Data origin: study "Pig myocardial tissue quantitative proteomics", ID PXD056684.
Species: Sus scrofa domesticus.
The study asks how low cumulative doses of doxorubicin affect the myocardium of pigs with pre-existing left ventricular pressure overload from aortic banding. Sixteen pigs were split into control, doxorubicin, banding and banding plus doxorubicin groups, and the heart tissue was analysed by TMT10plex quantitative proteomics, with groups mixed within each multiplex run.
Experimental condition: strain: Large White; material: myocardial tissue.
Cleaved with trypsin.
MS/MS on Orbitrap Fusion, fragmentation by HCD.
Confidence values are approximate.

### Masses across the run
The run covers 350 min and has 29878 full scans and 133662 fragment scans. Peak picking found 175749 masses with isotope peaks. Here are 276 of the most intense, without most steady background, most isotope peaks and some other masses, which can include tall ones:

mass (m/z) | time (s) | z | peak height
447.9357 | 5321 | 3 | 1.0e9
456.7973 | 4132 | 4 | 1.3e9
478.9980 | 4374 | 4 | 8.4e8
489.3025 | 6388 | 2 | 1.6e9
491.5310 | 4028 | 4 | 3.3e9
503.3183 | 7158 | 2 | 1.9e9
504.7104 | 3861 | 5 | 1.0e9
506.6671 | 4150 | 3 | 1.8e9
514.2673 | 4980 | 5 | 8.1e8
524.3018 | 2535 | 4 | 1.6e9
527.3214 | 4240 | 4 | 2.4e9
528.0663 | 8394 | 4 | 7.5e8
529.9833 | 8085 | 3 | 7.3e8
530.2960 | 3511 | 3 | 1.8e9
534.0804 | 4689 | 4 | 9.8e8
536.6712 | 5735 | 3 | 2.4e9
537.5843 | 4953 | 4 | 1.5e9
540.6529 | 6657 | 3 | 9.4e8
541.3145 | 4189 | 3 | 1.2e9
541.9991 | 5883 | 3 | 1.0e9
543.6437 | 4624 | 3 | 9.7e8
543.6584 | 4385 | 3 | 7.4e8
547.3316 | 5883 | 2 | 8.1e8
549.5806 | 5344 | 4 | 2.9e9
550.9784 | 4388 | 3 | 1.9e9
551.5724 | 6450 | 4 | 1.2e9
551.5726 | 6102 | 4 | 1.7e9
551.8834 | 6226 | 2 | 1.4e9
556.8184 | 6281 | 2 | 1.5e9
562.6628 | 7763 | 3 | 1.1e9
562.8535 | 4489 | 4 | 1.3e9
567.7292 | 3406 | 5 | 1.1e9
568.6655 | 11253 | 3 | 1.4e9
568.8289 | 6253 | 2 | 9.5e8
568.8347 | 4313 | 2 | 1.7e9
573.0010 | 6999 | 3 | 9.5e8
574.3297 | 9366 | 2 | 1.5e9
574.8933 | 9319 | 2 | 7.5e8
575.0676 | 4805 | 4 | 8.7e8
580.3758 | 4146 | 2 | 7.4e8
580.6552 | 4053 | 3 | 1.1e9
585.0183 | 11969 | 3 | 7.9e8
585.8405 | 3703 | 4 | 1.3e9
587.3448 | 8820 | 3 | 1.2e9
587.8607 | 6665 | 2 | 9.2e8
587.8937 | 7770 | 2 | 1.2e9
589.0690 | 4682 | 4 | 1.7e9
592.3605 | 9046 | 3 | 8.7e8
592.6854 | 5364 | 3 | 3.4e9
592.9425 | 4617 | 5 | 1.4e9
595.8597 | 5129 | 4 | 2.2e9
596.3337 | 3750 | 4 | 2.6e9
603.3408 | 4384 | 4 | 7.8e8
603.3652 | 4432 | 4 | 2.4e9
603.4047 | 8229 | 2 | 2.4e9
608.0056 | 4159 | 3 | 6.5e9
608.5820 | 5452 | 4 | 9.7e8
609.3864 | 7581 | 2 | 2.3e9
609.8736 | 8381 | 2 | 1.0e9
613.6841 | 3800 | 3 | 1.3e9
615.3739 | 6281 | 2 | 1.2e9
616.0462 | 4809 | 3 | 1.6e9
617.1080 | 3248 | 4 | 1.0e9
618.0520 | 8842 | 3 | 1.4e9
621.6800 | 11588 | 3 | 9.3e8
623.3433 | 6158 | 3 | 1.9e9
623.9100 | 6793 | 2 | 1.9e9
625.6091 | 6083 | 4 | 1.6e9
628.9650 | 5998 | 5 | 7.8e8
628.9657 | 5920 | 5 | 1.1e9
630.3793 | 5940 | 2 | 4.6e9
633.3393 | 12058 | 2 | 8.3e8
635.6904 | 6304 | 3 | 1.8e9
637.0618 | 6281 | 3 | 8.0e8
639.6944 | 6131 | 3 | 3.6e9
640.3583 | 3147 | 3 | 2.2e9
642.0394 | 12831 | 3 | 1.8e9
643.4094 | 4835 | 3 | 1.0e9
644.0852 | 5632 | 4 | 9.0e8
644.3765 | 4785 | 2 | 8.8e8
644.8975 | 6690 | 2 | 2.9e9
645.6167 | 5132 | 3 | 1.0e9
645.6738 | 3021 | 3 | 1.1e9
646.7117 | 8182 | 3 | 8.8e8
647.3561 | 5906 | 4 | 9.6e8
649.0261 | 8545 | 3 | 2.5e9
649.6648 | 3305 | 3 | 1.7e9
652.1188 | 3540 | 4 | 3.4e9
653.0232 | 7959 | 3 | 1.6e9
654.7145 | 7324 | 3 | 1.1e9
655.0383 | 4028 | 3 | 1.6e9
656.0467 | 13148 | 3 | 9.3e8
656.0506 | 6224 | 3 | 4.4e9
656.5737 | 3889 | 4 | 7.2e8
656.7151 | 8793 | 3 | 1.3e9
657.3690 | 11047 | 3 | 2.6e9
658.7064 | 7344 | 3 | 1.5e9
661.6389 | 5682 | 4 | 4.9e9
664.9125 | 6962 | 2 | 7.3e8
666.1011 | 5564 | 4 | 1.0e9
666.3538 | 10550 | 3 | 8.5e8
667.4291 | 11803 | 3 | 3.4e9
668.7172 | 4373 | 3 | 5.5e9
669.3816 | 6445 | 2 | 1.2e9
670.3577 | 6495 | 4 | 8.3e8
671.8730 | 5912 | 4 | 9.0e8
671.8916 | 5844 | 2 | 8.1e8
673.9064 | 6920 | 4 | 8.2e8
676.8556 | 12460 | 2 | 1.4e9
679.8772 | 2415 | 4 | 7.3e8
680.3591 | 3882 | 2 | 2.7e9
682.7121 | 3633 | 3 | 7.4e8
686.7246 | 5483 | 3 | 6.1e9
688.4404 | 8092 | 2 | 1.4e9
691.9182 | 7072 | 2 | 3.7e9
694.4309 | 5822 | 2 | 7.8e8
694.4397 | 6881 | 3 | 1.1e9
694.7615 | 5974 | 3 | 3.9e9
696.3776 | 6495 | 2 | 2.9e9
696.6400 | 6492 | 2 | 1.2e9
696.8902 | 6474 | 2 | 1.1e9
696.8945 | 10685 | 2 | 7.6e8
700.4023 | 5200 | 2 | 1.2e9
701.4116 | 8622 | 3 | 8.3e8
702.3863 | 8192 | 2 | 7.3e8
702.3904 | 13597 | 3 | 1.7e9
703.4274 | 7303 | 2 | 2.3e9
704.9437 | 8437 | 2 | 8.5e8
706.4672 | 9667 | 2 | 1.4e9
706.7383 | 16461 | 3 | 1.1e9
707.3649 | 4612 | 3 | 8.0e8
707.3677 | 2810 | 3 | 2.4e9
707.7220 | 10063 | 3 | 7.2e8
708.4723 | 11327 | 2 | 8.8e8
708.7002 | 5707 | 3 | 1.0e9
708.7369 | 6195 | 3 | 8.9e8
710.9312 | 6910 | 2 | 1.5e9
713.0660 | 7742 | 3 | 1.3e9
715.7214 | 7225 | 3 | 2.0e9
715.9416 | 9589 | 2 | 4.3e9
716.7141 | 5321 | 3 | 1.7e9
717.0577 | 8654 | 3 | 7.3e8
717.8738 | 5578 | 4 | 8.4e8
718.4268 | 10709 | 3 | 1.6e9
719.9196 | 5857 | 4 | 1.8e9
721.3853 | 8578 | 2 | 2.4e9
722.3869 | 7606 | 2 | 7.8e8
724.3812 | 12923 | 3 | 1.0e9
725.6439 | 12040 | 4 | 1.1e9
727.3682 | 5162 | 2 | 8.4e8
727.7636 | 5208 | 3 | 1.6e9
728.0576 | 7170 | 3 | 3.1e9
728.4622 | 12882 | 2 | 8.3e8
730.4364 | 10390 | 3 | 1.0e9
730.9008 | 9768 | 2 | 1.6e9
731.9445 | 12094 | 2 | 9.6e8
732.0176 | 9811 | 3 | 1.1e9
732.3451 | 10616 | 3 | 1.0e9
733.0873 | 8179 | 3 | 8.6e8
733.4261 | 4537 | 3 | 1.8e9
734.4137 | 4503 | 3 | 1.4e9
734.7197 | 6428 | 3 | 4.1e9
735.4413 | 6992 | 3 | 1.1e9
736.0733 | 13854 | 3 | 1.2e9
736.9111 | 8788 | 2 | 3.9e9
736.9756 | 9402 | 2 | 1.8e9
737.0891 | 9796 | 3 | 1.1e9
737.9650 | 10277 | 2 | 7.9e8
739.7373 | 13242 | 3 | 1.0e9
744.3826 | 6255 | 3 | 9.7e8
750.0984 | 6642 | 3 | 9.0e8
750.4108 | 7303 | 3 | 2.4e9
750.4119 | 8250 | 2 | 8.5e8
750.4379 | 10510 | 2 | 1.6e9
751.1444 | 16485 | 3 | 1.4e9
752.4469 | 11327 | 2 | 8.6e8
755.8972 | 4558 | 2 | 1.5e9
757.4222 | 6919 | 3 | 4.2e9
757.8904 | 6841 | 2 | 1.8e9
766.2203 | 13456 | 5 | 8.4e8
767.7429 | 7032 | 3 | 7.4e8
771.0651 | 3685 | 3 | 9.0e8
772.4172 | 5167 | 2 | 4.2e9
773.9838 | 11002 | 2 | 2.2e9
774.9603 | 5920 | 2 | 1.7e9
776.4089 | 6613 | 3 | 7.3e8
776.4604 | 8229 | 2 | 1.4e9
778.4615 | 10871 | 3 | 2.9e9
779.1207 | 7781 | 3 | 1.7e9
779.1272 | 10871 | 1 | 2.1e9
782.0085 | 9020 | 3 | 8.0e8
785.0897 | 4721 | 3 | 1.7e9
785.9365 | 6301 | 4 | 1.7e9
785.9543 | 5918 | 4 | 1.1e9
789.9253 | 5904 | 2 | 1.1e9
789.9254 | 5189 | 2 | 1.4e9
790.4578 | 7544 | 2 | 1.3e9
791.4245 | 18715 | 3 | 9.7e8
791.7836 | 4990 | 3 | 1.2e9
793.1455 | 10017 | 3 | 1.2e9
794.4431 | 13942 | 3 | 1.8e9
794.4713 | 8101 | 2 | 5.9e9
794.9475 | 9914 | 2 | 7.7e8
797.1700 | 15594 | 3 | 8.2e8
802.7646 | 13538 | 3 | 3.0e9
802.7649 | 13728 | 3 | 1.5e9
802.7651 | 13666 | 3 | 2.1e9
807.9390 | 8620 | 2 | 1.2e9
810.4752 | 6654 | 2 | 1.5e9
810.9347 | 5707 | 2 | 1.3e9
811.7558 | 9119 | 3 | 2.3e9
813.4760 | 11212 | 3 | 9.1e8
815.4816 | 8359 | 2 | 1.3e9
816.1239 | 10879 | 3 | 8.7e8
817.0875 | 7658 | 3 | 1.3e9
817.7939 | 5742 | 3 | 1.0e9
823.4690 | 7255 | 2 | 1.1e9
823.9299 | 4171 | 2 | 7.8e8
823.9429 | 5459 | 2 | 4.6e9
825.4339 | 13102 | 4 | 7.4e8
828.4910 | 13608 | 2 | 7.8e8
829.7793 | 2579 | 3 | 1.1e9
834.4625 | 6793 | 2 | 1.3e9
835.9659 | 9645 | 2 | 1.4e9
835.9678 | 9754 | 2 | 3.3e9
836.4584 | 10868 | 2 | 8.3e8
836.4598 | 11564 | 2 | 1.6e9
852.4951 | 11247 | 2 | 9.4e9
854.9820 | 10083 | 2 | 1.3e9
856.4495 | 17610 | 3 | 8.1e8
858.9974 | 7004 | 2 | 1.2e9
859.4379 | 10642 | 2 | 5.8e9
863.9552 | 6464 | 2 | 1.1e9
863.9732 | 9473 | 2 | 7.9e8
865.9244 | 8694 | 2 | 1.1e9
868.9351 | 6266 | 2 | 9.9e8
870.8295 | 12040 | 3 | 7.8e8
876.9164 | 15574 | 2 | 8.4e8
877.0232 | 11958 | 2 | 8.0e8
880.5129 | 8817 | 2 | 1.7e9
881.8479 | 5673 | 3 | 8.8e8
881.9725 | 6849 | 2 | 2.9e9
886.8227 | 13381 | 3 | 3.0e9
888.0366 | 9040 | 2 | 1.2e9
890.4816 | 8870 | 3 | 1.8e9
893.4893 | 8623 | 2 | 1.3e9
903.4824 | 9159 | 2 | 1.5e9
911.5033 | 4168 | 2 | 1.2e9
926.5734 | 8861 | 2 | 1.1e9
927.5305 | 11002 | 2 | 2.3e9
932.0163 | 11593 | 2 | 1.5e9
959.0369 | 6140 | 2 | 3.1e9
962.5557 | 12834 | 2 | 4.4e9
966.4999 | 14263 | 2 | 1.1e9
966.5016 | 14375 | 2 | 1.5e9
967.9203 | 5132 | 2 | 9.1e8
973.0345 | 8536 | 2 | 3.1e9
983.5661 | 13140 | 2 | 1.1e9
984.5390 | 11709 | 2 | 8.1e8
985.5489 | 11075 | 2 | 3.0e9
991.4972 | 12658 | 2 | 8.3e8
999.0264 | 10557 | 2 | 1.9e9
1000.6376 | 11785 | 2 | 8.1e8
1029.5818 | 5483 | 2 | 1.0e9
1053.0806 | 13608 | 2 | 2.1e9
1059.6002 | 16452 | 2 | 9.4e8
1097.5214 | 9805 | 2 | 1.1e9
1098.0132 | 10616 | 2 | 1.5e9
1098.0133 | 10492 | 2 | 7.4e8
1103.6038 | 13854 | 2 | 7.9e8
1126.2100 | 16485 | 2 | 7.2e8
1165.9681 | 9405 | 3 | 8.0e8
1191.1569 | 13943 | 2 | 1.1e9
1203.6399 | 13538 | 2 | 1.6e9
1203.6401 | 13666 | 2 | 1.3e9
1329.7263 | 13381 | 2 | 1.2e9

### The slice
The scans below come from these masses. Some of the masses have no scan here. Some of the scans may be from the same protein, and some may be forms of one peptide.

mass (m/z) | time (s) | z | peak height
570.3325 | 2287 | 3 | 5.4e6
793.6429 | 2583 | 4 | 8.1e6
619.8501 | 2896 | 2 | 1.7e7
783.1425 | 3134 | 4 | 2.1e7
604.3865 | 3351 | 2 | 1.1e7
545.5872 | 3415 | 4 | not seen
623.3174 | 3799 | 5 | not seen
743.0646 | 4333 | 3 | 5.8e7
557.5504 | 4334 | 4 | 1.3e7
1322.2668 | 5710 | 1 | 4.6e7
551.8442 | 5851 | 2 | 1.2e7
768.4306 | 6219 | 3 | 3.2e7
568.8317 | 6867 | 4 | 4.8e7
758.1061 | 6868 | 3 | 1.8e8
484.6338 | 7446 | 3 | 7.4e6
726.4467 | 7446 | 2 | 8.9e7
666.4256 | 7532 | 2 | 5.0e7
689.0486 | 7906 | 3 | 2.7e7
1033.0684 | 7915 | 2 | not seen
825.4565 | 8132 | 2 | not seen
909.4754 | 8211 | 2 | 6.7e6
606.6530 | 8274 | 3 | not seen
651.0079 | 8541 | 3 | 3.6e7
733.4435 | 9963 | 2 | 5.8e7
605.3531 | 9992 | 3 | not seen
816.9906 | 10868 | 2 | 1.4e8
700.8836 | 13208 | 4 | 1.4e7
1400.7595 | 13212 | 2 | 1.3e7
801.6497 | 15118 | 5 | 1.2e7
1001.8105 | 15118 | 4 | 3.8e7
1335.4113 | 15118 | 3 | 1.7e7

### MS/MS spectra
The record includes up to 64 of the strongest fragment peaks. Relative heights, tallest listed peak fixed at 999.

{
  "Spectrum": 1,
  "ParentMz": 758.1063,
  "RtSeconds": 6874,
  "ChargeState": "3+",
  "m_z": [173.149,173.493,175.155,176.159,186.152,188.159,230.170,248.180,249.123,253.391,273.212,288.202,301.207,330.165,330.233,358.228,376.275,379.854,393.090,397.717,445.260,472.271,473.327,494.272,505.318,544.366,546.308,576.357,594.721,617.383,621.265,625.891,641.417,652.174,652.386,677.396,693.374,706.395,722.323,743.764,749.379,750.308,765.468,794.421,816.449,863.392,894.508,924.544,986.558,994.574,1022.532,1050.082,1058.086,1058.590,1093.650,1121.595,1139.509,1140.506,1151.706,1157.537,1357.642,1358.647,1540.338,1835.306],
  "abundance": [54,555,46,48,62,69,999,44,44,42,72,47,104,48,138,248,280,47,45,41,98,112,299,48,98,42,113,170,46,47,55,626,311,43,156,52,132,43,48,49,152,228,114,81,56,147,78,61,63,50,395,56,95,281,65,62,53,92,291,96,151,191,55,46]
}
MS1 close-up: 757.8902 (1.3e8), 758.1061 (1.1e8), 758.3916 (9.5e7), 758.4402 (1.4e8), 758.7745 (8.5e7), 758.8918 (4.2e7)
Labelled peaks:
intact tag	230.170
internal TF	249.123
a(1)	273.212
b(1)	301.207
internal TID	330.165
a(2)	330.233
b(2)	358.228
y(1)	376.275
b(3)	445.260
y(2)	473.327
y(3)	544.366
b(4)	546.308
y(9)++	576.357
y(10)-NH3++	617.383
y(10)++	625.891
y(4)	641.417
b(5)	693.374
b(6)	794.421
b(14)++	816.449
y(7)-NH3	924.544
y(17)++	986.558
b(8)	1022.532
b(9)	1121.595
y(9)	1151.706
Sequences that fit:
- [TMT6plex]-AGSTFTIDVPISGRPAPK[TMT6plex]	high
From: Titin (A0A8D1CN76)

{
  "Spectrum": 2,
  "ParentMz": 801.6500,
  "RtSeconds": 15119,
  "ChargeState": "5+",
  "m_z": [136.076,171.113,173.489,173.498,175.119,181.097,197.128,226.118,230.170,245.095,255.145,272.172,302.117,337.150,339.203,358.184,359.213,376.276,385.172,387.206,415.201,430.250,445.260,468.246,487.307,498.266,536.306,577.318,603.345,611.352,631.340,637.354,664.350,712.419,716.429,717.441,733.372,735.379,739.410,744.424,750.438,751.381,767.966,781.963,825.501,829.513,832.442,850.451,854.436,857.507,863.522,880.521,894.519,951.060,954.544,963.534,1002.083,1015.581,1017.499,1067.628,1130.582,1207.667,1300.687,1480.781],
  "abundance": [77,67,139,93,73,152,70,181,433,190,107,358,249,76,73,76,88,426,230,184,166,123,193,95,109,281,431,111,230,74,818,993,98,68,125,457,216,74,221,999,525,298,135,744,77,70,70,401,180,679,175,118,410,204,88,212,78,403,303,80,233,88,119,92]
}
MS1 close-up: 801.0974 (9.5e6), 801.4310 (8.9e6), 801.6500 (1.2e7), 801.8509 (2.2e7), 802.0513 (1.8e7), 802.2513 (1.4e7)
Labelled peaks:
internal GI	171.113
internal PQ	226.118
intact tag	230.170
internal PQI	339.203
b(1)	359.213
y(1)	376.276
internal PTAD	385.172
b(2)	430.250
internal EPQI	468.246
internal K[TMT6plex]E	487.307
y(2)	536.306
b(3)	577.318
y(3)	637.354
b(4)	664.350
internal K[TMT6plex]EPQ	712.419
b(9)++	717.441
b(5)-H2O	733.372
y(11)++	739.410
y(4)	750.438
b(5)	751.381
b(10)++	781.963
b(6)-H2O	832.442
b(6)	850.451
y(5)	863.522
b(12)++	894.519
b(13)++	951.060
b(7)	963.534
b(14)++	1015.581
b(18)++	1207.667
Sequences that fit:
- [TMT6plex]-EAFSSVIIK[TMT6plex]EPQIEPTADLTGITNQLITC[Carbamidomethyl]K[TMT6plex]	high
From: Titin (A0A8D1CN76)
Probable co-eluting peptide: [TMT6plex]-SAGWIIPM[Oxidation]GLLYDQLPEPR, 3+, precursor 801.10. Ions: y(1) 175.119, y(2) 272.172, b(3) 445.260, y(4) 498.266, y(5) 611.352, b(4) 631.340, b(5) 744.424, y(7) 854.436, b(6) 857.507, y(8) 1017.499, y(9) 1130.582, y(11) 1300.687

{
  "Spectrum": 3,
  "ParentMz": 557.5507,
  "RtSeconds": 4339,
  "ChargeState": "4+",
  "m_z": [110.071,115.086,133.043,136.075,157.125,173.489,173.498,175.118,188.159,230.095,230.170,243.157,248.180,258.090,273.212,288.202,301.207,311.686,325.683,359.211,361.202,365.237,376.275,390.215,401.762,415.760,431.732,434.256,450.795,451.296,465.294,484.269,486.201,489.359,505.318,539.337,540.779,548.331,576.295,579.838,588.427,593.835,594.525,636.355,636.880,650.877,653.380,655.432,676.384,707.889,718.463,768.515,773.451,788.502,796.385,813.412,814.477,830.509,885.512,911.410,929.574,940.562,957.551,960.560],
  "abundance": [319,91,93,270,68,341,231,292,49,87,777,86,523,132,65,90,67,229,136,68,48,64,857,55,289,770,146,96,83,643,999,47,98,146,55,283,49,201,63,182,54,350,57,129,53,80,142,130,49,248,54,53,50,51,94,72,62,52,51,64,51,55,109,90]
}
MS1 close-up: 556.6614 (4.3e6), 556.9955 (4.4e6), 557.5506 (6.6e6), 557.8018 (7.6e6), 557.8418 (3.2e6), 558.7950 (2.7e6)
Labelled peaks:
immonium C(cam)	133.043
immonium Y	136.075
intact tag	230.170
b(1)	359.211
y(1)	376.275
b(3)++	415.760
b(4)++	465.294
internal PC[Carbamidomethyl]LD	486.201
y(2)	539.337
b(6)++	593.835
y(3)-NH3	636.355
y(3)	653.380
b(8)++	707.889
y(4)-NH3	796.385
y(4)	813.412
b(3)	830.509
y(5)-NH3	911.410
b(4)	929.574
Sequences that fit:
- [TMT6plex]-ENK[TMT6plex]VPC[Carbamidomethyl]LDC[Carbamidomethyl]NYK[TMT6plex]	high
From: Titin (A0A8D1CN76)

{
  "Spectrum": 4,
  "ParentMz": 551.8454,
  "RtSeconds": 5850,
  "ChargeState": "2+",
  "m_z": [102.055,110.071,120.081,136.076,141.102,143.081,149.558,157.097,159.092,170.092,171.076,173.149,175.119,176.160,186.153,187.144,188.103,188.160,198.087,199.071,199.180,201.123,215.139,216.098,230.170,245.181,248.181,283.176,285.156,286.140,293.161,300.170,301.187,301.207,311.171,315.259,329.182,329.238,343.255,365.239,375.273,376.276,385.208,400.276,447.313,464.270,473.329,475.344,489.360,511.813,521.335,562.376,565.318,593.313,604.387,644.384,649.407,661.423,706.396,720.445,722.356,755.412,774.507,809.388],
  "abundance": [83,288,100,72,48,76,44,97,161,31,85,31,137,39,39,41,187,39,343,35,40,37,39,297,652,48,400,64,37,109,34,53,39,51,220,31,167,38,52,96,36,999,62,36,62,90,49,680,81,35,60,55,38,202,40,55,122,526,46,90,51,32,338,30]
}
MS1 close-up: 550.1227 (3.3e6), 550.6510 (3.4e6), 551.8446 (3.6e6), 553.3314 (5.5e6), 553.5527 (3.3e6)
Labelled peaks:
immonium W	159.092
internal TI-CO	187.144
a(2)	188.103
b(2)-H2O	198.087
b(2)-NH3	199.071
internal TI	215.139
b(2)	216.098
intact tag	230.170
internal LW	300.170
a(3)	301.187
b(3)-H2O	311.171
b(3)	329.182
y(1)	376.276
y(2)	475.344
y(3)	661.423
y(4)	774.507
Sequences that fit:
- NTILWVK[TMT6plex]	high
From: Titin (A0A8D1CN76)

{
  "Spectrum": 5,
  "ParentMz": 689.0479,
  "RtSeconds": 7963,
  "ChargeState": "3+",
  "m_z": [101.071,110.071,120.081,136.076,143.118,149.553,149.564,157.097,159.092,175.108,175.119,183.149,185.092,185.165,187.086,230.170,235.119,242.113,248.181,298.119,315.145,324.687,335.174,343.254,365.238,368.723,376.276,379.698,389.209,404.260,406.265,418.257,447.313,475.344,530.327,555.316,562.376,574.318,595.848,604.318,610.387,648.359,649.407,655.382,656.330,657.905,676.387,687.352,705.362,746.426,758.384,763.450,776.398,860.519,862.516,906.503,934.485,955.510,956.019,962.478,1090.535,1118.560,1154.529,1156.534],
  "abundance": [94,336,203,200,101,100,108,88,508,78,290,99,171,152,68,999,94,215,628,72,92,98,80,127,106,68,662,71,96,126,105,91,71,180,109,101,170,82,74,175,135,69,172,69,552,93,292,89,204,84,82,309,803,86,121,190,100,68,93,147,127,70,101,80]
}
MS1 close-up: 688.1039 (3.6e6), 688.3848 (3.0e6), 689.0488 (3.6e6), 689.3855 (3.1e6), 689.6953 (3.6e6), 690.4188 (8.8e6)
Labelled peaks:
immonium Q	101.071
immonium W	159.092
intact tag	230.170
y(1)	376.276
y(2)	475.344
y(3)	562.376
b(4)	604.318
y(4)	649.407
b(5)-H2O	687.352
b(5)	705.362
y(5)-NH3	746.426
b(6)-H2O	758.384
y(5)	763.450
b(6)	776.398
y(6)	862.516
a(7)	934.485
b(7)	962.478
b(8)	1090.535
Sequences that fit:
- [TMT6plex]-ESGTTAWQLVNSSVK[TMT6plex]	high
From: Titin (A0A8D1CN76)

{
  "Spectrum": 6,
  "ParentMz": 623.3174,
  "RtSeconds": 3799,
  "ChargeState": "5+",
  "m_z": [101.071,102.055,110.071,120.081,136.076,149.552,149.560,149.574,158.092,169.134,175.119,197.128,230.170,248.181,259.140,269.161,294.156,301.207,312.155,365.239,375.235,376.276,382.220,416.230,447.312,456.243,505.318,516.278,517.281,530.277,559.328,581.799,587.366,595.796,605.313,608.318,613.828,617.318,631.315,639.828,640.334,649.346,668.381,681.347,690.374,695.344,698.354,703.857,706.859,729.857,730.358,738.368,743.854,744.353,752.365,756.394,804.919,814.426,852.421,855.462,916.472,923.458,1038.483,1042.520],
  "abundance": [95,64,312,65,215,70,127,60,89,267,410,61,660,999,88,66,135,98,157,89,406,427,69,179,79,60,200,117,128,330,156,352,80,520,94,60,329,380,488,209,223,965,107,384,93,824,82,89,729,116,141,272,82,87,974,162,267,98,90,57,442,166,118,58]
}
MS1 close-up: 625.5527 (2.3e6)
Labelled peaks:
immonium Q	101.071
immonium E	102.055
y(1)-NH3	158.092
internal PV-CO	169.134
y(1)	175.119
internal PV	197.128
intact tag	230.170
y(2)-NH3	259.140
b(1)	301.207
internal PVD	312.155
y(3)	375.235
internal APGR	382.220
b(6)++	416.230
b(7)-NH3++	456.243
b(3)	517.281
b(8)++	530.277
b(9)++	595.796
y(11)-NH3++	605.313
y(11)++	613.828
b(10)++	631.315
y(12)++	649.346
y(6)	690.374
b(11)++	695.344
y(13)++	706.859
b(12)-NH3++	743.854
b(12)-NH3++ 13C	744.353
b(12)++	752.365
y(14)++	756.394
y(15)++	804.919
b(6)-NH3	814.426
y(8)	916.472
b(8)-NH3	1042.520
Sequences that fit:
- [TMT6plex]-ASEASRPMMAQNPVDAPGRPEVTDVTR with an M+1 precursor	high
From: Titin (A0A8D1CN76)

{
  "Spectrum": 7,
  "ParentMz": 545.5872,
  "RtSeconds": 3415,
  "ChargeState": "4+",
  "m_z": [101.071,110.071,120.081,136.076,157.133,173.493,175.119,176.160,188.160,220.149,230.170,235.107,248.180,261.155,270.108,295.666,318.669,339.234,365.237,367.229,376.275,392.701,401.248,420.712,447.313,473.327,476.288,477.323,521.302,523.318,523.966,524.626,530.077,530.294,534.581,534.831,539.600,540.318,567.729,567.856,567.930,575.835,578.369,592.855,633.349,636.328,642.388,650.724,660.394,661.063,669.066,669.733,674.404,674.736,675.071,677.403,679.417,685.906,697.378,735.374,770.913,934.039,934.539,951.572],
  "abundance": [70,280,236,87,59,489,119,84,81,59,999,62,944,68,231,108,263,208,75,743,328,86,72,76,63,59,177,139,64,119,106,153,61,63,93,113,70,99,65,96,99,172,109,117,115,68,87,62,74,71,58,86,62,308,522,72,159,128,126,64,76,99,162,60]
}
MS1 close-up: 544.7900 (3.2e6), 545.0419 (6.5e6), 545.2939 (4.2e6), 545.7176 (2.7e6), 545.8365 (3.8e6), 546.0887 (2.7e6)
Labelled peaks:
intact tag	230.170
y(1)	376.275
b(6)+++	401.248
y(2)	477.323
b(5)++	523.318
y(8)++	567.856
y(3)	578.369
b(6)-NH3++	592.855
b(7)-NH3++	642.388
y(4)	679.417
b(8)-NH3++	685.906
Sequences that fit:
- [TMT6plex]-LK[TMT6plex]ETDRVSITTTK[TMT6plex]	fairly high
From: Titin (A0A8D1CN76)

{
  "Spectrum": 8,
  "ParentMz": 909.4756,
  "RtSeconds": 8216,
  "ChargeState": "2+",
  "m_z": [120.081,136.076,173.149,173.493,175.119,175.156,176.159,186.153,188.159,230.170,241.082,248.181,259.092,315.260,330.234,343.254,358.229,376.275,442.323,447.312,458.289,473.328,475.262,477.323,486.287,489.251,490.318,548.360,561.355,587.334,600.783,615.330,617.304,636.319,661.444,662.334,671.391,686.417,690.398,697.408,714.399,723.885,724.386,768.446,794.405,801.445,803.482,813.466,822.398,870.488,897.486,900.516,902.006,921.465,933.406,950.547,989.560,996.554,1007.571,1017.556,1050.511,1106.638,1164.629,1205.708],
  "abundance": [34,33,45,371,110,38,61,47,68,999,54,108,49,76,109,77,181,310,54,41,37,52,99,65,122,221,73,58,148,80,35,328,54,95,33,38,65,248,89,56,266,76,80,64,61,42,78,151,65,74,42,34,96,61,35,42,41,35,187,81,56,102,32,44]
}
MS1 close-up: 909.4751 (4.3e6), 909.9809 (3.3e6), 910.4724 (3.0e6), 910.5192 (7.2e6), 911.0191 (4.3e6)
Labelled peaks:
immonium F	120.081
immonium Y	136.076
intact tag	230.170
y(1)	376.275
y(2)	477.323
b(3)	489.251
b(4)	636.319
y(4)	697.408
y(5)	768.446
a(5)	794.405
b(5)	822.398
y(6)	897.486
b(6)	921.465
y(7)	996.554
b(7)	1050.511
y(8)-H2O	1164.629
Sequences that fit:
- [TMT6plex]-GSDFWVEAGYTK[TMT6plex]	high
From: Titin (A0A8D1CN76)

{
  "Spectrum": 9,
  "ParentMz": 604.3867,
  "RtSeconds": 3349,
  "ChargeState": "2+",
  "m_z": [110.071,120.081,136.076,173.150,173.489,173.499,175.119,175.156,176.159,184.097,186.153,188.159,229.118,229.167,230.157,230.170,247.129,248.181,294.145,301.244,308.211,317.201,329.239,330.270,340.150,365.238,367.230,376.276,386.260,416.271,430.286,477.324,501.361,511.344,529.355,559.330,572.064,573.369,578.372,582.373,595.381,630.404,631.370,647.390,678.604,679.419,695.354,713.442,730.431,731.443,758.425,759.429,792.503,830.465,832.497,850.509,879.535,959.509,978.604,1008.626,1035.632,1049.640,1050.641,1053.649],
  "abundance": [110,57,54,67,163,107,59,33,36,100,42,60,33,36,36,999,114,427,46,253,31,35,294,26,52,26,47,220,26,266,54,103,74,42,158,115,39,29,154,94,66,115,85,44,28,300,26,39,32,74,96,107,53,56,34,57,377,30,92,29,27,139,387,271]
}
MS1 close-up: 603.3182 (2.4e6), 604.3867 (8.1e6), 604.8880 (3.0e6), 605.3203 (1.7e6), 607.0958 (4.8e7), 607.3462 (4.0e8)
Relative to scan 7, the neutral mass is about 971.56 Da lighter. The peaks in common include scan 7's y(1), y(2), y(3) and y(4).
Labelled peaks:
intact tag	230.170
a(1)	301.244
b(1)	329.239
y(1)	376.276
b(2)	416.271
y(2)	477.324
a(3)	501.361
b(3)-H2O	511.344
b(3)	529.355
y(3)	578.372
precursor-H2O++	595.381
b(4)	630.404
y(4)	679.419
b(5)-H2O	713.442
y(5)	792.503
b(6)	832.497
y(6)	879.535
Sequences that fit:
- [TMT6plex]-VSITTTK[TMT6plex]	high
From: Titin (A0A8D1CN76)

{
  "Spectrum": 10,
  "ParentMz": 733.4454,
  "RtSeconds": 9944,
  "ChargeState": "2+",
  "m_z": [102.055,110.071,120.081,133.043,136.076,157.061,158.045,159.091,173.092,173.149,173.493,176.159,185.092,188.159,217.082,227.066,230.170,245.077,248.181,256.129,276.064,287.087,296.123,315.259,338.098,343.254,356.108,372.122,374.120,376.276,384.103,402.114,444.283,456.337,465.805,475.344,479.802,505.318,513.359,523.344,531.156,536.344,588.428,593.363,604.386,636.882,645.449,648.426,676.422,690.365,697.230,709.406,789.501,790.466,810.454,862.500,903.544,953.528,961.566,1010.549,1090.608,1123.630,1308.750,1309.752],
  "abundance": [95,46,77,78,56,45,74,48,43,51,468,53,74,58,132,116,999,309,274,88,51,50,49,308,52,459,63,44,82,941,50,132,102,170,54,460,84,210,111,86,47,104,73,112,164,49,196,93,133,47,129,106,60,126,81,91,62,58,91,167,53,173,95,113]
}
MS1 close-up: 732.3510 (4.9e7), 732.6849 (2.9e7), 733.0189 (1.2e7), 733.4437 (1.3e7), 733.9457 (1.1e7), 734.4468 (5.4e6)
Labelled peaks:
immonium E	102.055
immonium Y	136.076
immonium W	159.091
intact tag	230.170
a(1)	315.259
b(1)	343.254
y(1)	376.276
b(2)	456.337
y(2)	505.318
b(3)	513.359
y(3)	604.386
a(4)	648.426
b(4)	676.422
y(4)	790.466
b(5)	862.500
y(5)	953.528
b(6)	961.566
y(6)	1010.549
b(7)	1090.608
y(7)	1123.630
Sequences that fit:
- [TMT6plex]-IIGYWVEK[TMT6plex]	high
From: Titin (A0A8D1CN76)

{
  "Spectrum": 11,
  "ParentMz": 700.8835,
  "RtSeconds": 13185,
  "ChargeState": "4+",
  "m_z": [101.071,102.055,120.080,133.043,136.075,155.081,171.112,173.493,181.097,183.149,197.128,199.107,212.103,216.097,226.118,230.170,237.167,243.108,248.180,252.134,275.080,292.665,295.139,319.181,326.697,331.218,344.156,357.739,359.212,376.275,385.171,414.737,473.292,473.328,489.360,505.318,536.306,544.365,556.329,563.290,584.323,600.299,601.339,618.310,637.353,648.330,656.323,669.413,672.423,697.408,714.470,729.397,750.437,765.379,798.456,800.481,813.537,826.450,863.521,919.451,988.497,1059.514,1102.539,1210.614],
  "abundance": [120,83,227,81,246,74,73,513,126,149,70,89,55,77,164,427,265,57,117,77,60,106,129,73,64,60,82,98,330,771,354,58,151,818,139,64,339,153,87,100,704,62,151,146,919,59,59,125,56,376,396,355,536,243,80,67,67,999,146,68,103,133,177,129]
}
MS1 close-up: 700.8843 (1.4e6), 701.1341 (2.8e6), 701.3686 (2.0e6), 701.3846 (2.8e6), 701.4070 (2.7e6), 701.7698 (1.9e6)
Against scan 2, this peptide measures about 1203.71 Da lighter. The peaks in common include scan 2's b(1), y(1), y(2), y(3), y(4) and y(5).
Labelled peaks:
immonium Q	101.071
immonium E	102.055
immonium C(cam)	133.043
internal GI	171.112
internal PT-H2O	181.097
internal PT	199.107
internal TN	216.097
internal PQ	226.118
intact tag	230.170
internal NQ	243.108
y(3)++	319.181
a(1)	331.218
internal TNQ	344.156
b(1)	359.212
y(1)	376.275
internal PTAD	385.171
y(2)	536.306
a(3)	556.329
b(3)	584.323
y(3)	637.353
a(4)	669.413
b(4)	697.408
y(4)	750.437
a(5)	798.456
b(5)	826.450
y(5)	863.521
b(9)	1210.614
Sequences that fit:
- [TMT6plex]-EPQIEPTADLTGITNQLITC[Carbamidomethyl]K[TMT6plex]	high
From: Titin (A0A8D1CN76)
Probable co-eluting peptide: [TMT6plex]-ELEQVC[Carbamidomethyl]NPIISGLYQGAGGPGAGGFGAQAPK[TMT6plex], 5+, precursor 701.17. Ions: y(2) 473.328, y(3) 544.365, b(3) 601.339, y(4) 672.423, b(4) 729.397, y(6) 800.481, b(6) 988.497, b(7) 1102.539

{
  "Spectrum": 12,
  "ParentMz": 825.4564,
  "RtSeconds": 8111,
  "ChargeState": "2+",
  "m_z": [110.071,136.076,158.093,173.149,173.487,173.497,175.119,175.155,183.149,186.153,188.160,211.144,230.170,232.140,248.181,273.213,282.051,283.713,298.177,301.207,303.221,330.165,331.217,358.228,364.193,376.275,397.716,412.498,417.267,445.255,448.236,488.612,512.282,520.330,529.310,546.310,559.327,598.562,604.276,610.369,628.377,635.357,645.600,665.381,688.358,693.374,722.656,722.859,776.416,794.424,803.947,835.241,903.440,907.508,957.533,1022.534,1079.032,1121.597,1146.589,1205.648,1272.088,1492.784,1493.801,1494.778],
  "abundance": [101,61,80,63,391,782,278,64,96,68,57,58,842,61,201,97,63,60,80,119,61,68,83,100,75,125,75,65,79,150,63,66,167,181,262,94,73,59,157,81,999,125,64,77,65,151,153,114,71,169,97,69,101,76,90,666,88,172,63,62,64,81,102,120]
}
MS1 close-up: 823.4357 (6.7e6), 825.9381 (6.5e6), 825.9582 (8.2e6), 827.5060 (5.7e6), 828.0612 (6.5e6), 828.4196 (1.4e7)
Compared with scan 1, this peptide measures about 622.40 Da lighter. The peaks in common include that scan's b(1), b(2), b(3), b(4), b(5), b(6), b(8) and b(9). Moved by the same mass: scan 1's y(9) to 529.310 (y(5) here).
Labelled peaks:
y(1)-NH3	158.093
y(1)	175.119
internal PI-CO	183.149
internal PI	211.144
intact tag	230.170
y(2)	232.140
a(1)	273.213
internal PIS	298.177
b(1)	301.207
internal TID	330.165
b(2)	358.228
a(3)	417.267
b(3)	445.255
y(5)-NH3	512.282
y(5)	529.310
b(4)	546.310
y(6)-H2O	610.369
y(6)	628.377
a(5)	665.381
b(5)	693.374
b(6)-H2O	776.416
b(6)	794.424
b(7)	907.508
y(9)	957.533
b(8)	1022.534
b(9)	1121.597
y(11)	1205.648
Sequences that fit:
- [TMT6plex]-AGSTFTIDVPISGR	high
From: Titin (A0A8D1CN76)

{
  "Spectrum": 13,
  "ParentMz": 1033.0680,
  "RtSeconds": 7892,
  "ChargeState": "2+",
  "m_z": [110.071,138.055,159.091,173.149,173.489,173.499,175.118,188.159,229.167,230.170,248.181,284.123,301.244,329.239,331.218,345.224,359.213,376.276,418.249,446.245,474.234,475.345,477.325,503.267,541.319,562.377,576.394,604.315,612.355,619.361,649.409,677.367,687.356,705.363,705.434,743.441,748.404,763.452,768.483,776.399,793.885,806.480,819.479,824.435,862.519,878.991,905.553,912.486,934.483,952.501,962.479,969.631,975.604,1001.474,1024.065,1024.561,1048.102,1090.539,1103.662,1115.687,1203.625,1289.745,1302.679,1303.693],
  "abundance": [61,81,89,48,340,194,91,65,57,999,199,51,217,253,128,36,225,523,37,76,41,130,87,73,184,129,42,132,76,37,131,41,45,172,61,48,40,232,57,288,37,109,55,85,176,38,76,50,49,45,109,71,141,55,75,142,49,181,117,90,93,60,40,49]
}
Same neutral mass as scan 5, at another charge. Recurring here: that scan's b(7), b(8), y(1), y(2), y(3), y(4), y(5) and y(6).
Labelled peaks:
immonium W	159.091
intact tag	230.170
a(1)	331.218
b(1)	359.213
y(1)	376.276
a(2)	418.249
b(2)	446.245
y(2)	475.345
b(3)	503.267
y(3)	562.377
b(4)	604.315
y(4)	649.409
a(5)	677.367
b(5)-H2O	687.356
b(5)	705.363
a(6)	748.404
y(5)	763.452
b(6)	776.399
y(6)	862.519
a(7)	934.483
b(7)	962.479
y(7)	975.604
precursor-H2O++	1024.065
precursor-NH3++	1024.561
b(8)	1090.539
y(8)	1103.662
b(9)	1203.625
y(9)	1289.745
b(10)	1302.679
b(10) 13C	1303.693
Sequences that fit:
- [TMT6plex]-ESGTTAWQLVNSSVK[TMT6plex]	high
From: Titin (A0A8D1CN76)

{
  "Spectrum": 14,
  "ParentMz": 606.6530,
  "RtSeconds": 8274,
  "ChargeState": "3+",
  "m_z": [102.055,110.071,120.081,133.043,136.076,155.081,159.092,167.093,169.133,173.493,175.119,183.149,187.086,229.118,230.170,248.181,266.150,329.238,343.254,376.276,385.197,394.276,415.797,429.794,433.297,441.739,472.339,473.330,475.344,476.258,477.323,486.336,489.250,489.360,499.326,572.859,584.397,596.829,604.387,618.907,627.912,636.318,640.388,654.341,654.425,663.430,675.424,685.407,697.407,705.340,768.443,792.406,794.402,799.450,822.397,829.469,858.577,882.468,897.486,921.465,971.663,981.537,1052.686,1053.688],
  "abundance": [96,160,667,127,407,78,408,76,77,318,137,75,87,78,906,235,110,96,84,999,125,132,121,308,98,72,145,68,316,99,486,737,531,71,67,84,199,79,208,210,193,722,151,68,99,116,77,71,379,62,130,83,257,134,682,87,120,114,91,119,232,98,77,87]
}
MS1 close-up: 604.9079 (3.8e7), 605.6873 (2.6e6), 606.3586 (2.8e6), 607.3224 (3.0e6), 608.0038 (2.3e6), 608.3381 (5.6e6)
Same neutral mass as scan 8, at another charge. Shared peaks include that scan's b(4), b(5), b(6), y(1), y(2), y(4), y(5) and y(6).
Labelled peaks:
immonium E	102.055
immonium F	120.081
immonium Y	136.076
immonium W	159.092
internal VE	229.118
intact tag	230.170
y(1)	376.276
y(2)	477.323
b(3)	489.250
b(4)	636.318
y(3)	640.388
y(4)	697.407
y(5)	768.443
a(5)	794.402
b(5)	822.397
y(6)	897.486
b(6)	921.465
Sequences that fit:
- [TMT6plex]-GSDFWVEAGYTK[TMT6plex]	high
From: Titin (A0A8D1CN76)

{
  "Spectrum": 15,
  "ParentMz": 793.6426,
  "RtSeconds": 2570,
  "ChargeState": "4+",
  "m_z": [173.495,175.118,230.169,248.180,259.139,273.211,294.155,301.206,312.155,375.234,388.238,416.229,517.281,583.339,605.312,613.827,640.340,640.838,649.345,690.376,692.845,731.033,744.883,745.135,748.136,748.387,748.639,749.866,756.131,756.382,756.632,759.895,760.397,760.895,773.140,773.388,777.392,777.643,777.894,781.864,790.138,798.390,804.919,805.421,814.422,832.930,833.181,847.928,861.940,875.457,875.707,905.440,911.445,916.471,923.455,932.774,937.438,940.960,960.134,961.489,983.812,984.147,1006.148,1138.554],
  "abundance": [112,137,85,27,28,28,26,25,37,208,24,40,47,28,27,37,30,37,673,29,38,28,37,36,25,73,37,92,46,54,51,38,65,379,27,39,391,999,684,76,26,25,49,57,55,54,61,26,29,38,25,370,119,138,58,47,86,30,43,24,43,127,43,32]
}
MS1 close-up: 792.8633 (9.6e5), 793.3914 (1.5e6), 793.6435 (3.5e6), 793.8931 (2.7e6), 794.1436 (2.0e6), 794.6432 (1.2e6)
Labelled peaks: none made
Sequences that fit: unidentified

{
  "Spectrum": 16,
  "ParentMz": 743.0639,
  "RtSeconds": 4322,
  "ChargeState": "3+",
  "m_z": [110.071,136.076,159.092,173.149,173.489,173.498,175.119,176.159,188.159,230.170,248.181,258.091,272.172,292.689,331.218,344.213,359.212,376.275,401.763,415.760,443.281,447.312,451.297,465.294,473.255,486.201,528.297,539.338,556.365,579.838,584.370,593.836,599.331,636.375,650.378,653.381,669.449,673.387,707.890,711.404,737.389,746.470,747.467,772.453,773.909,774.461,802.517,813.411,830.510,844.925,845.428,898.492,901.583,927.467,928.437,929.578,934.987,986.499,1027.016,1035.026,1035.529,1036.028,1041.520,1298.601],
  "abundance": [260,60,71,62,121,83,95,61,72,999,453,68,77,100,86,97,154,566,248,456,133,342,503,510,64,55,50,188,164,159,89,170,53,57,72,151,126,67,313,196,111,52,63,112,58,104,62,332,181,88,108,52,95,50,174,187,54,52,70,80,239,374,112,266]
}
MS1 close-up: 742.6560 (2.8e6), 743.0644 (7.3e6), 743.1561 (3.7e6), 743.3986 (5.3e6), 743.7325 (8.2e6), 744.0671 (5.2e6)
The same neutral mass as scan 3, at another charge and at about the same time. Shared peaks include scan 3's b(4), b(4)++, b(6)++, b(8)++, y(1), y(2), y(3) and y(4).
Labelled peaks:
immonium Y	136.076
intact tag	230.170
internal PC[Carbamidomethyl]	258.091
a(1)	331.218
b(1)	359.212
y(1)	376.275
b(3)++	415.760
b(4)++	465.294
b(2)	473.255
internal PC[Carbamidomethyl]LD	486.201
y(2)	539.338
b(6)++	593.836
b(7)++	650.378
y(3)	653.381
b(8)++	707.890
precursor-NH3+++	737.389
a(3)	802.517
y(4)	813.411
b(3)	830.510
b(10)++	844.925
b(10)++ 13C	845.428
a(4)	901.583
y(5)	928.437
b(4)	929.578
y(11)++	934.987
y(6)	1041.520
y(8)	1298.601
Sequences that fit:
- [TMT6plex]-ENK[TMT6plex]VPC[Carbamidomethyl]LDC[Carbamidomethyl]NYK[TMT6plex]	high
From: Titin (A0A8D1CN76)

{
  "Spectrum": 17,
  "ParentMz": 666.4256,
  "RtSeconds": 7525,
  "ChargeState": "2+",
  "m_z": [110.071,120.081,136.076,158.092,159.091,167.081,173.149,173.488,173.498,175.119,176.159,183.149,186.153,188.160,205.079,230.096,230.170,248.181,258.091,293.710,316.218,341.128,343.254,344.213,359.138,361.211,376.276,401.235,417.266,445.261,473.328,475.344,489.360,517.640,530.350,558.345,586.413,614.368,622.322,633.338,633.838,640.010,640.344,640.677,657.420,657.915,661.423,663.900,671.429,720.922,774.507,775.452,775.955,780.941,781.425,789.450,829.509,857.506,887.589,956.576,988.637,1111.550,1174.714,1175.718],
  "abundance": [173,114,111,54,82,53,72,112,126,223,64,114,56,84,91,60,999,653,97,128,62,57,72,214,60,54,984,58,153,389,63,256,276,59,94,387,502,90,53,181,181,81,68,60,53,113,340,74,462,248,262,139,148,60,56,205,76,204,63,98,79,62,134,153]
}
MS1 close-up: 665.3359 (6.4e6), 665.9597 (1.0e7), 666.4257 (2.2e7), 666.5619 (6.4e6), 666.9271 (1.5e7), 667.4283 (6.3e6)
Compared with scan 4, this peptide measures about 229.16 Da heavier. Recurring here: scan 4's y(1), y(2), y(3) and y(4). Moved by the same mass: scan 4's b(2) to 445.261, b(3) to 558.345.
Labelled peaks:
immonium W	159.091
intact tag	230.170
a(1)	316.218
b(1)	344.213
y(1)	376.276
a(2)	417.266
b(2)	445.261
y(2)	475.344
a(3)	530.350
b(3)	558.345
precursor-H2O++	657.420
precursor-NH3++	657.915
y(3)	661.423
b(4)	671.429
y(4)	774.507
a(5)	829.509
b(5)	857.506
y(5)	887.589
b(6)	956.576
y(6)	988.637
Sequences that fit:
- [TMT6plex]-NTILWVK[TMT6plex]	high
From: Titin (A0A8D1CN76)

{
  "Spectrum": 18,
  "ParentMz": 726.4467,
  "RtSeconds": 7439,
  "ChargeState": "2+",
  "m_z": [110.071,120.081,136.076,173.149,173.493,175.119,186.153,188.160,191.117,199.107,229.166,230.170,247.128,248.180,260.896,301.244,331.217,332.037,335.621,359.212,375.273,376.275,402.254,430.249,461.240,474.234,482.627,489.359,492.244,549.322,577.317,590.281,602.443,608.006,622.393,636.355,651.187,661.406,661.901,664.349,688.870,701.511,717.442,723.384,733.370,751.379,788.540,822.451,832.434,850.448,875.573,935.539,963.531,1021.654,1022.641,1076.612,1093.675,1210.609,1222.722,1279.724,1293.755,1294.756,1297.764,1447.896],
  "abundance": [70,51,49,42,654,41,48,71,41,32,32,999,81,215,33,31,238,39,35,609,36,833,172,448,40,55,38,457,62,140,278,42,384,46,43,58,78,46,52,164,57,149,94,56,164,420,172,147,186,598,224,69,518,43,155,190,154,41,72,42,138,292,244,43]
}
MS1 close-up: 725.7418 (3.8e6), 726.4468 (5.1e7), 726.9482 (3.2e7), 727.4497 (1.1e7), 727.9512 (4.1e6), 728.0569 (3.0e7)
Against scan 2, this peptide measures about 2552.33 Da lighter. Recurring here: that scan's b(1), b(2), b(3), b(4), b(5), b(6), b(7) and y(1).
Labelled peaks:
immonium F	120.081
intact tag	230.170
a(1)	331.217
b(1)	359.212
y(1)	376.275
a(2)	402.254
b(2)	430.249
y(2)	489.359
a(3)	549.322
b(3)	577.317
y(3)	602.443
a(4)	636.355
b(4)	664.349
y(4)	701.511
precursor-H2O++	717.442
a(5)	723.384
b(5)-H2O	733.370
b(5)	751.379
y(5)	788.540
a(6)	822.451
b(6)-H2O	832.434
b(6)	850.448
y(6)	875.573
a(7)	935.539
b(7)	963.531
y(7)	1022.641
b(8)	1076.612
y(8)	1093.675
Sequences that fit:
- [TMT6plex]-EAFSSVIIK[TMT6plex]	high
From: Titin (A0A8D1CN76)

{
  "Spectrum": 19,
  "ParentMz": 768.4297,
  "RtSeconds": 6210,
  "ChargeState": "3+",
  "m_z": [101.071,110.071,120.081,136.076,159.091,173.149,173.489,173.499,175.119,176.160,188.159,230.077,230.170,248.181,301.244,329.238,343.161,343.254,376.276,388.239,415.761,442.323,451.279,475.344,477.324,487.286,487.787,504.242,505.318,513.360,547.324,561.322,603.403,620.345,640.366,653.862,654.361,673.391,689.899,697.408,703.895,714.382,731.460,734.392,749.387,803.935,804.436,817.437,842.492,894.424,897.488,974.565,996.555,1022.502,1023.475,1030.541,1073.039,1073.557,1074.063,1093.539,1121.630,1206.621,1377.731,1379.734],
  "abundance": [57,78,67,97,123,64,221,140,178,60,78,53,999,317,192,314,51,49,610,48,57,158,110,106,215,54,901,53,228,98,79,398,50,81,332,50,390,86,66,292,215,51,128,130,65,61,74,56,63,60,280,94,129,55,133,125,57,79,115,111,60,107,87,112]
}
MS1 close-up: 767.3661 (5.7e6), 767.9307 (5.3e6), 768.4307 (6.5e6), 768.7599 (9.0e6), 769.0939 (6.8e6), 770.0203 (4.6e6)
Against scan 14, this peptide measures about 485.33 Da heavier. Shared peaks include scan 14's y(1), y(2), y(4) and y(6). Moved by the same mass: that scan's b(3) to 974.565 (b(5) here), b(4) to 1121.630 (b(6) here).
Labelled peaks:
immonium Q	101.071
immonium F	120.081
immonium Y	136.076
immonium W	159.091
intact tag	230.170
y(1)	376.276
y(2)	477.324
b(5)++	487.787
b(6)++	561.322
b(7)++	654.361
y(4)	697.408
b(8)++	703.895
b(10)++	803.935
b(10)++ 13C	804.436
y(6)	897.488
b(5)	974.565
y(7)	996.555
b(6)	1121.630
Sequences that fit:
- [TMT6plex]-QK[TMT6plex]GSDFWVEAGYTK[TMT6plex]	fairly high
From: Titin (A0A8D1CN76)
Probable co-eluting peptide: [TMT6plex]-VIAC[Carbamidomethyl]LEDEK[TMT6plex], 2+, precursor 767.93. Ions: b(2) 442.323, y(2) 505.318, b(3) 513.360, y(3) 620.345, b(4) 673.391, y(4) 749.387, y(6) 1022.502, b(7) 1030.541, y(7) 1093.539, y(8) 1206.621

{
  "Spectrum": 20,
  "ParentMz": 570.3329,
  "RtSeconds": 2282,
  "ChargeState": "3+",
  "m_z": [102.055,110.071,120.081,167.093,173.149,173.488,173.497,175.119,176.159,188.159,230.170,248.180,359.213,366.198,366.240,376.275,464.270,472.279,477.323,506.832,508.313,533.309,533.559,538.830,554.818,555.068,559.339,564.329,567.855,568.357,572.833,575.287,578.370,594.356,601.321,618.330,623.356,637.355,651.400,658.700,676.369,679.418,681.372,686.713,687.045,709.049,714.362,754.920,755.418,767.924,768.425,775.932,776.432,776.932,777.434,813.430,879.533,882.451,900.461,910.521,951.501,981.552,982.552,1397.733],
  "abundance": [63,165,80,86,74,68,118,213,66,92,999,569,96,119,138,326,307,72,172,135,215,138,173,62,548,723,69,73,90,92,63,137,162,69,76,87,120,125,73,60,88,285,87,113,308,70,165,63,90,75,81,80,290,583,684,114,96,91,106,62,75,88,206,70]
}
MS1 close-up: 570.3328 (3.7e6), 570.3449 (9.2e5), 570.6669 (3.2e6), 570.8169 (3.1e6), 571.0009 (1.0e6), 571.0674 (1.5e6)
Against scan 7, the neutral mass is about 470.34 Da lighter. The peaks in common include scan 7's y(1), y(2), y(3), y(4) and y(8)++.
Labelled peaks:
immonium E	102.055
intact tag	230.170
b(1)	359.213
b(4)++	366.198
y(1)	376.275
y(2)	477.323
y(8)-NH3++	559.339
precursor-H2O+++	564.329
y(8)++	567.855
y(8)++ 13C	568.357
b(3)	575.287
y(3)	578.370
y(4)	679.418
b(4)-NH3	714.362
b(5)-NH3	813.430
y(6)	879.533
b(6)-NH3	900.461
Sequences that fit:
- [TMT6plex]-ETDRVSITTTK[TMT6plex]	high
From: Titin (A0A8D1CN76)

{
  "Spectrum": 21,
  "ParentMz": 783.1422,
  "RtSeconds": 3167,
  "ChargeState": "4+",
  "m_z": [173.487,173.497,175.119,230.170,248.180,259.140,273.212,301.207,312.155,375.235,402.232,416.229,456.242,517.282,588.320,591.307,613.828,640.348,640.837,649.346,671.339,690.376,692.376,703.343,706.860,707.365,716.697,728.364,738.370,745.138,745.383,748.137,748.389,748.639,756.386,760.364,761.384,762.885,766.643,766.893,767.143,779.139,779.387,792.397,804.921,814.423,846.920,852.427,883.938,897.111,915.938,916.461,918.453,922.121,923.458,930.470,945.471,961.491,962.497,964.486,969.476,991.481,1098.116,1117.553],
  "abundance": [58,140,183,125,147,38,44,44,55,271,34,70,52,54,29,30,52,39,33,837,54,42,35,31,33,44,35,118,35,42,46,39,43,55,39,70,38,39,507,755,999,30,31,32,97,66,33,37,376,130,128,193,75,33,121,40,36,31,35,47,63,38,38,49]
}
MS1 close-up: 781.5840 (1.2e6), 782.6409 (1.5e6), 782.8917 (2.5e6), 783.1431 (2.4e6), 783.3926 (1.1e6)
Labelled peaks:
y(1)	175.119
intact tag	230.170
y(2)-NH3	259.140
a(1)	273.212
b(1)	301.207
internal PVD	312.155
y(3)	375.235
b(6)++	416.229
b(7)-NH3++	456.242
b(3)	517.282
b(4)	588.320
y(5)	591.307
y(11)++	613.828
y(12)-NH3++	640.837
y(12)++	649.346
y(6)	690.376
b(11)++	703.343
y(13)++	706.860
y(13)++ 13C	707.365
b(12)++	760.364
precursor-CH4SO++++	766.643
precursor-CH4SO++++ 13C	766.893
precursor-CH4SO++++ 13C2	767.143
y(15)++	804.921
b(6)-NH3	814.423
b(15)++	915.938
y(18)++	961.491
Sequences that fit:
- [TMT6plex]-ASEASRPMM[Oxidation]AQNPVDAPGRPEVTDVTR with an M+2 precursor	low
- [TMT6plex]-ASEASRPM[Oxidation]MAQNPVDAPGRPEVTDVTR with an M+2 precursor	low
- [TMT6plex]-ASEASRP[Oxidation]MMAQNPVDAPGRPEVTDVTR with an M+2 precursor	very low
Too few site-determining ions to place the modification firmly.
From: Titin (A0A8D1CN76)

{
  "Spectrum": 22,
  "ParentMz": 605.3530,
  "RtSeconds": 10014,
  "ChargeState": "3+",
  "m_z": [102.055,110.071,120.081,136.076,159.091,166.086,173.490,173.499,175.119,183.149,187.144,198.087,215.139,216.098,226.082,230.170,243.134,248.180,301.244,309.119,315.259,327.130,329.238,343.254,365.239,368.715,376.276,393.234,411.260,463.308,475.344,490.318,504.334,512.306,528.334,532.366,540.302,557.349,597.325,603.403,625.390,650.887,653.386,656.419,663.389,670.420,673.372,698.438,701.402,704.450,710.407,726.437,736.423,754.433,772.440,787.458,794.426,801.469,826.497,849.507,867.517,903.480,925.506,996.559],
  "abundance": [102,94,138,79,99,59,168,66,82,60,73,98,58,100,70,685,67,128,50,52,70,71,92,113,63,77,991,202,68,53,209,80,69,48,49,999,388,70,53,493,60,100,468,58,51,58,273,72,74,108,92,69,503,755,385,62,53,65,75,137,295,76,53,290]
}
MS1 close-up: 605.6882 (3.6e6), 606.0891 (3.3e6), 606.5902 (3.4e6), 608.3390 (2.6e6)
Labelled peaks:
immonium E	102.055
immonium F	120.081
immonium Y	136.076
internal LT-CO	187.144
internal NT-H2O	198.087
internal LT	215.139
internal NT	216.098
intact tag	230.170
internal LE	243.134
a(1)	365.239
y(1)	376.276
b(1)	393.234
y(2)	475.344
a(2)	512.306
y(3)	532.366
b(2)	540.302
y(4)	603.403
a(3)	625.390
b(3)	653.386
y(5)	704.450
a(4)	726.437
b(4)-H2O	736.423
b(4)	754.433
y(6)-NH3	801.469
b(5)-H2O	849.507
b(5)	867.517
b(6)	996.559
Sequences that fit:
- [TMT6plex]-YFLTLENTAGVK[TMT6plex]	high
From: Titin (A0A8D1CN76)

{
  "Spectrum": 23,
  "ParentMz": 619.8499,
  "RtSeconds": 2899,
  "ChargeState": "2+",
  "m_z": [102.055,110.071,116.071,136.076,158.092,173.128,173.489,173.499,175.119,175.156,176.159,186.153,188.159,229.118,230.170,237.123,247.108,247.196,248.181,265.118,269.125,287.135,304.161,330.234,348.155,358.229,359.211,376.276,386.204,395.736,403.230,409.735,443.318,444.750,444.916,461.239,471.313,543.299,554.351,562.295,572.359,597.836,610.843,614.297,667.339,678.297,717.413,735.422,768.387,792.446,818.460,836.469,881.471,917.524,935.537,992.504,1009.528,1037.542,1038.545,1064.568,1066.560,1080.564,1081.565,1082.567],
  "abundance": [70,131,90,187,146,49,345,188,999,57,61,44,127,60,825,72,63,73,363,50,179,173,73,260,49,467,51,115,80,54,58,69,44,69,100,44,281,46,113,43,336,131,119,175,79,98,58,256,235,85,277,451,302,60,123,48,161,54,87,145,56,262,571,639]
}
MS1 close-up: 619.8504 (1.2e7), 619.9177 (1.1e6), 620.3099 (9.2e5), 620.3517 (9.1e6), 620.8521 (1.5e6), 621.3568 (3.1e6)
Labelled peaks:
immonium E	102.055
immonium Y	136.076
y(1)-NH3	158.092
y(1)	175.119
internal VE	229.118
intact tag	230.170
internal TY-CO	237.123
internal TY-H2O	247.108
internal TY	265.118
y(2)-NH3	287.135
y(2)	304.161
a(1)	330.234
b(1)	358.229
y(3)-NH3	386.204
y(3)	403.230
a(2)	443.318
b(2)	471.313
b(3)-H2O	554.351
b(3)	572.359
precursor-H2O++	610.843
y(5)	667.339
b(4)-H2O	717.413
b(4)	735.422
y(6)	768.387
b(5)-H2O	818.460
b(5)	836.469
y(7)	881.471
b(6)-H2O	917.524
b(6)	935.537
Sequences that fit:
- [TMT6plex]-QLTYTVER	high
From: Titin (A0A8D1CN76)

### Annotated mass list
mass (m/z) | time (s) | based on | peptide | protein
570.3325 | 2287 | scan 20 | [TMT6plex]-ETDRVSITTTK[TMT6plex] | Titin (A0A8D1CN76)
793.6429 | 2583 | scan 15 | unassigned | -
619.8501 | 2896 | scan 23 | [TMT6plex]-QLTYTVER | Titin (A0A8D1CN76)
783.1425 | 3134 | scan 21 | [TMT6plex]-ASEASRPMM[Oxidation]AQNPVDAPGRPEVTDVTR with an M+2 precursor (site uncertain) | Titin (A0A8D1CN76)
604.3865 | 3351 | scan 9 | [TMT6plex]-VSITTTK[TMT6plex] | Titin (A0A8D1CN76)
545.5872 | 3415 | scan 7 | [TMT6plex]-LK[TMT6plex]ETDRVSITTTK[TMT6plex] | Titin (A0A8D1CN76)
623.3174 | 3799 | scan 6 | [TMT6plex]-ASEASRPMMAQNPVDAPGRPEVTDVTR with an M+1 precursor | Titin (A0A8D1CN76)
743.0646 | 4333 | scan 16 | [TMT6plex]-ENK[TMT6plex]VPC[Carbamidomethyl]LDC[Carbamidomethyl]NYK[TMT6plex] | Titin (A0A8D1CN76)
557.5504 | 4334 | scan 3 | [TMT6plex]-ENK[TMT6plex]VPC[Carbamidomethyl]LDC[Carbamidomethyl]NYK[TMT6plex] | Titin (A0A8D1CN76)
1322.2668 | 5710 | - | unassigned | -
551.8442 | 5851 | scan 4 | NTILWVK[TMT6plex] | Titin (A0A8D1CN76)
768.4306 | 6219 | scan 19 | [TMT6plex]-QK[TMT6plex]GSDFWVEAGYTK[TMT6plex] | Titin (A0A8D1CN76)
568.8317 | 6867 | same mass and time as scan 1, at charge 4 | [TMT6plex]-AGSTFTIDVPISGRPAPK[TMT6plex] | Titin (A0A8D1CN76)
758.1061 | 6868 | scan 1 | [TMT6plex]-AGSTFTIDVPISGRPAPK[TMT6plex] | Titin (A0A8D1CN76)
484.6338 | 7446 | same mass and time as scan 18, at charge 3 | [TMT6plex]-EAFSSVIIK[TMT6plex] | Titin (A0A8D1CN76)
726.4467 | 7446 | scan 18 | [TMT6plex]-EAFSSVIIK[TMT6plex] | Titin (A0A8D1CN76)
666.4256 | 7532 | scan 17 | [TMT6plex]-NTILWVK[TMT6plex] | Titin (A0A8D1CN76)
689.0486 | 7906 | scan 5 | [TMT6plex]-ESGTTAWQLVNSSVK[TMT6plex] | Titin (A0A8D1CN76)
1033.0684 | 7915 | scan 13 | [TMT6plex]-ESGTTAWQLVNSSVK[TMT6plex] | Titin (A0A8D1CN76)
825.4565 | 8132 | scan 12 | [TMT6plex]-AGSTFTIDVPISGR | Titin (A0A8D1CN76)
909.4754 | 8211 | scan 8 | [TMT6plex]-GSDFWVEAGYTK[TMT6plex] | Titin (A0A8D1CN76)
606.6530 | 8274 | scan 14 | [TMT6plex]-GSDFWVEAGYTK[TMT6plex] | Titin (A0A8D1CN76)
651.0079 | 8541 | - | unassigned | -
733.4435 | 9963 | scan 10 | [TMT6plex]-IIGYWVEK[TMT6plex] | Titin (A0A8D1CN76)
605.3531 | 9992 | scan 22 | [TMT6plex]-YFLTLENTAGVK[TMT6plex] | Titin (A0A8D1CN76)
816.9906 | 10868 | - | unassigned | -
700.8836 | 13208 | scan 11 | [TMT6plex]-EPQIEPTADLTGITNQLITC[Carbamidomethyl]K[TMT6plex] | Titin (A0A8D1CN76)
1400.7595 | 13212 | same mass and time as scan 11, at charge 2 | [TMT6plex]-EPQIEPTADLTGITNQLITC[Carbamidomethyl]K[TMT6plex] | Titin (A0A8D1CN76)
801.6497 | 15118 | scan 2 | [TMT6plex]-EAFSSVIIK[TMT6plex]EPQIEPTADLTGITNQLITC[Carbamidomethyl]K[TMT6plex] | Titin (A0A8D1CN76)
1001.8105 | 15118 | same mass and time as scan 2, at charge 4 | [TMT6plex]-EAFSSVIIK[TMT6plex]EPQIEPTADLTGITNQLITC[Carbamidomethyl]K[TMT6plex] | Titin (A0A8D1CN76)
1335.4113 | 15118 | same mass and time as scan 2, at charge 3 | [TMT6plex]-EAFSSVIIK[TMT6plex]EPQIEPTADLTGITNQLITC[Carbamidomethyl]K[TMT6plex] | Titin (A0A8D1CN76)

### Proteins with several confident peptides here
- Scans 1, 2, 3, 4, 5, 6, 7, 8, 9, 10, 11, 12, 13, 14, 16, 17, 18, 19, 20, 21, 22 and 23: 17 peptides of Titin (A0A8D1CN76). These scans cover residues 22183-22204, 22228-22275, 22285-22297, 22315-22326, 22379-22393, 22469-22476, 22480-22498 and 22523-22549 of its 27023 residues.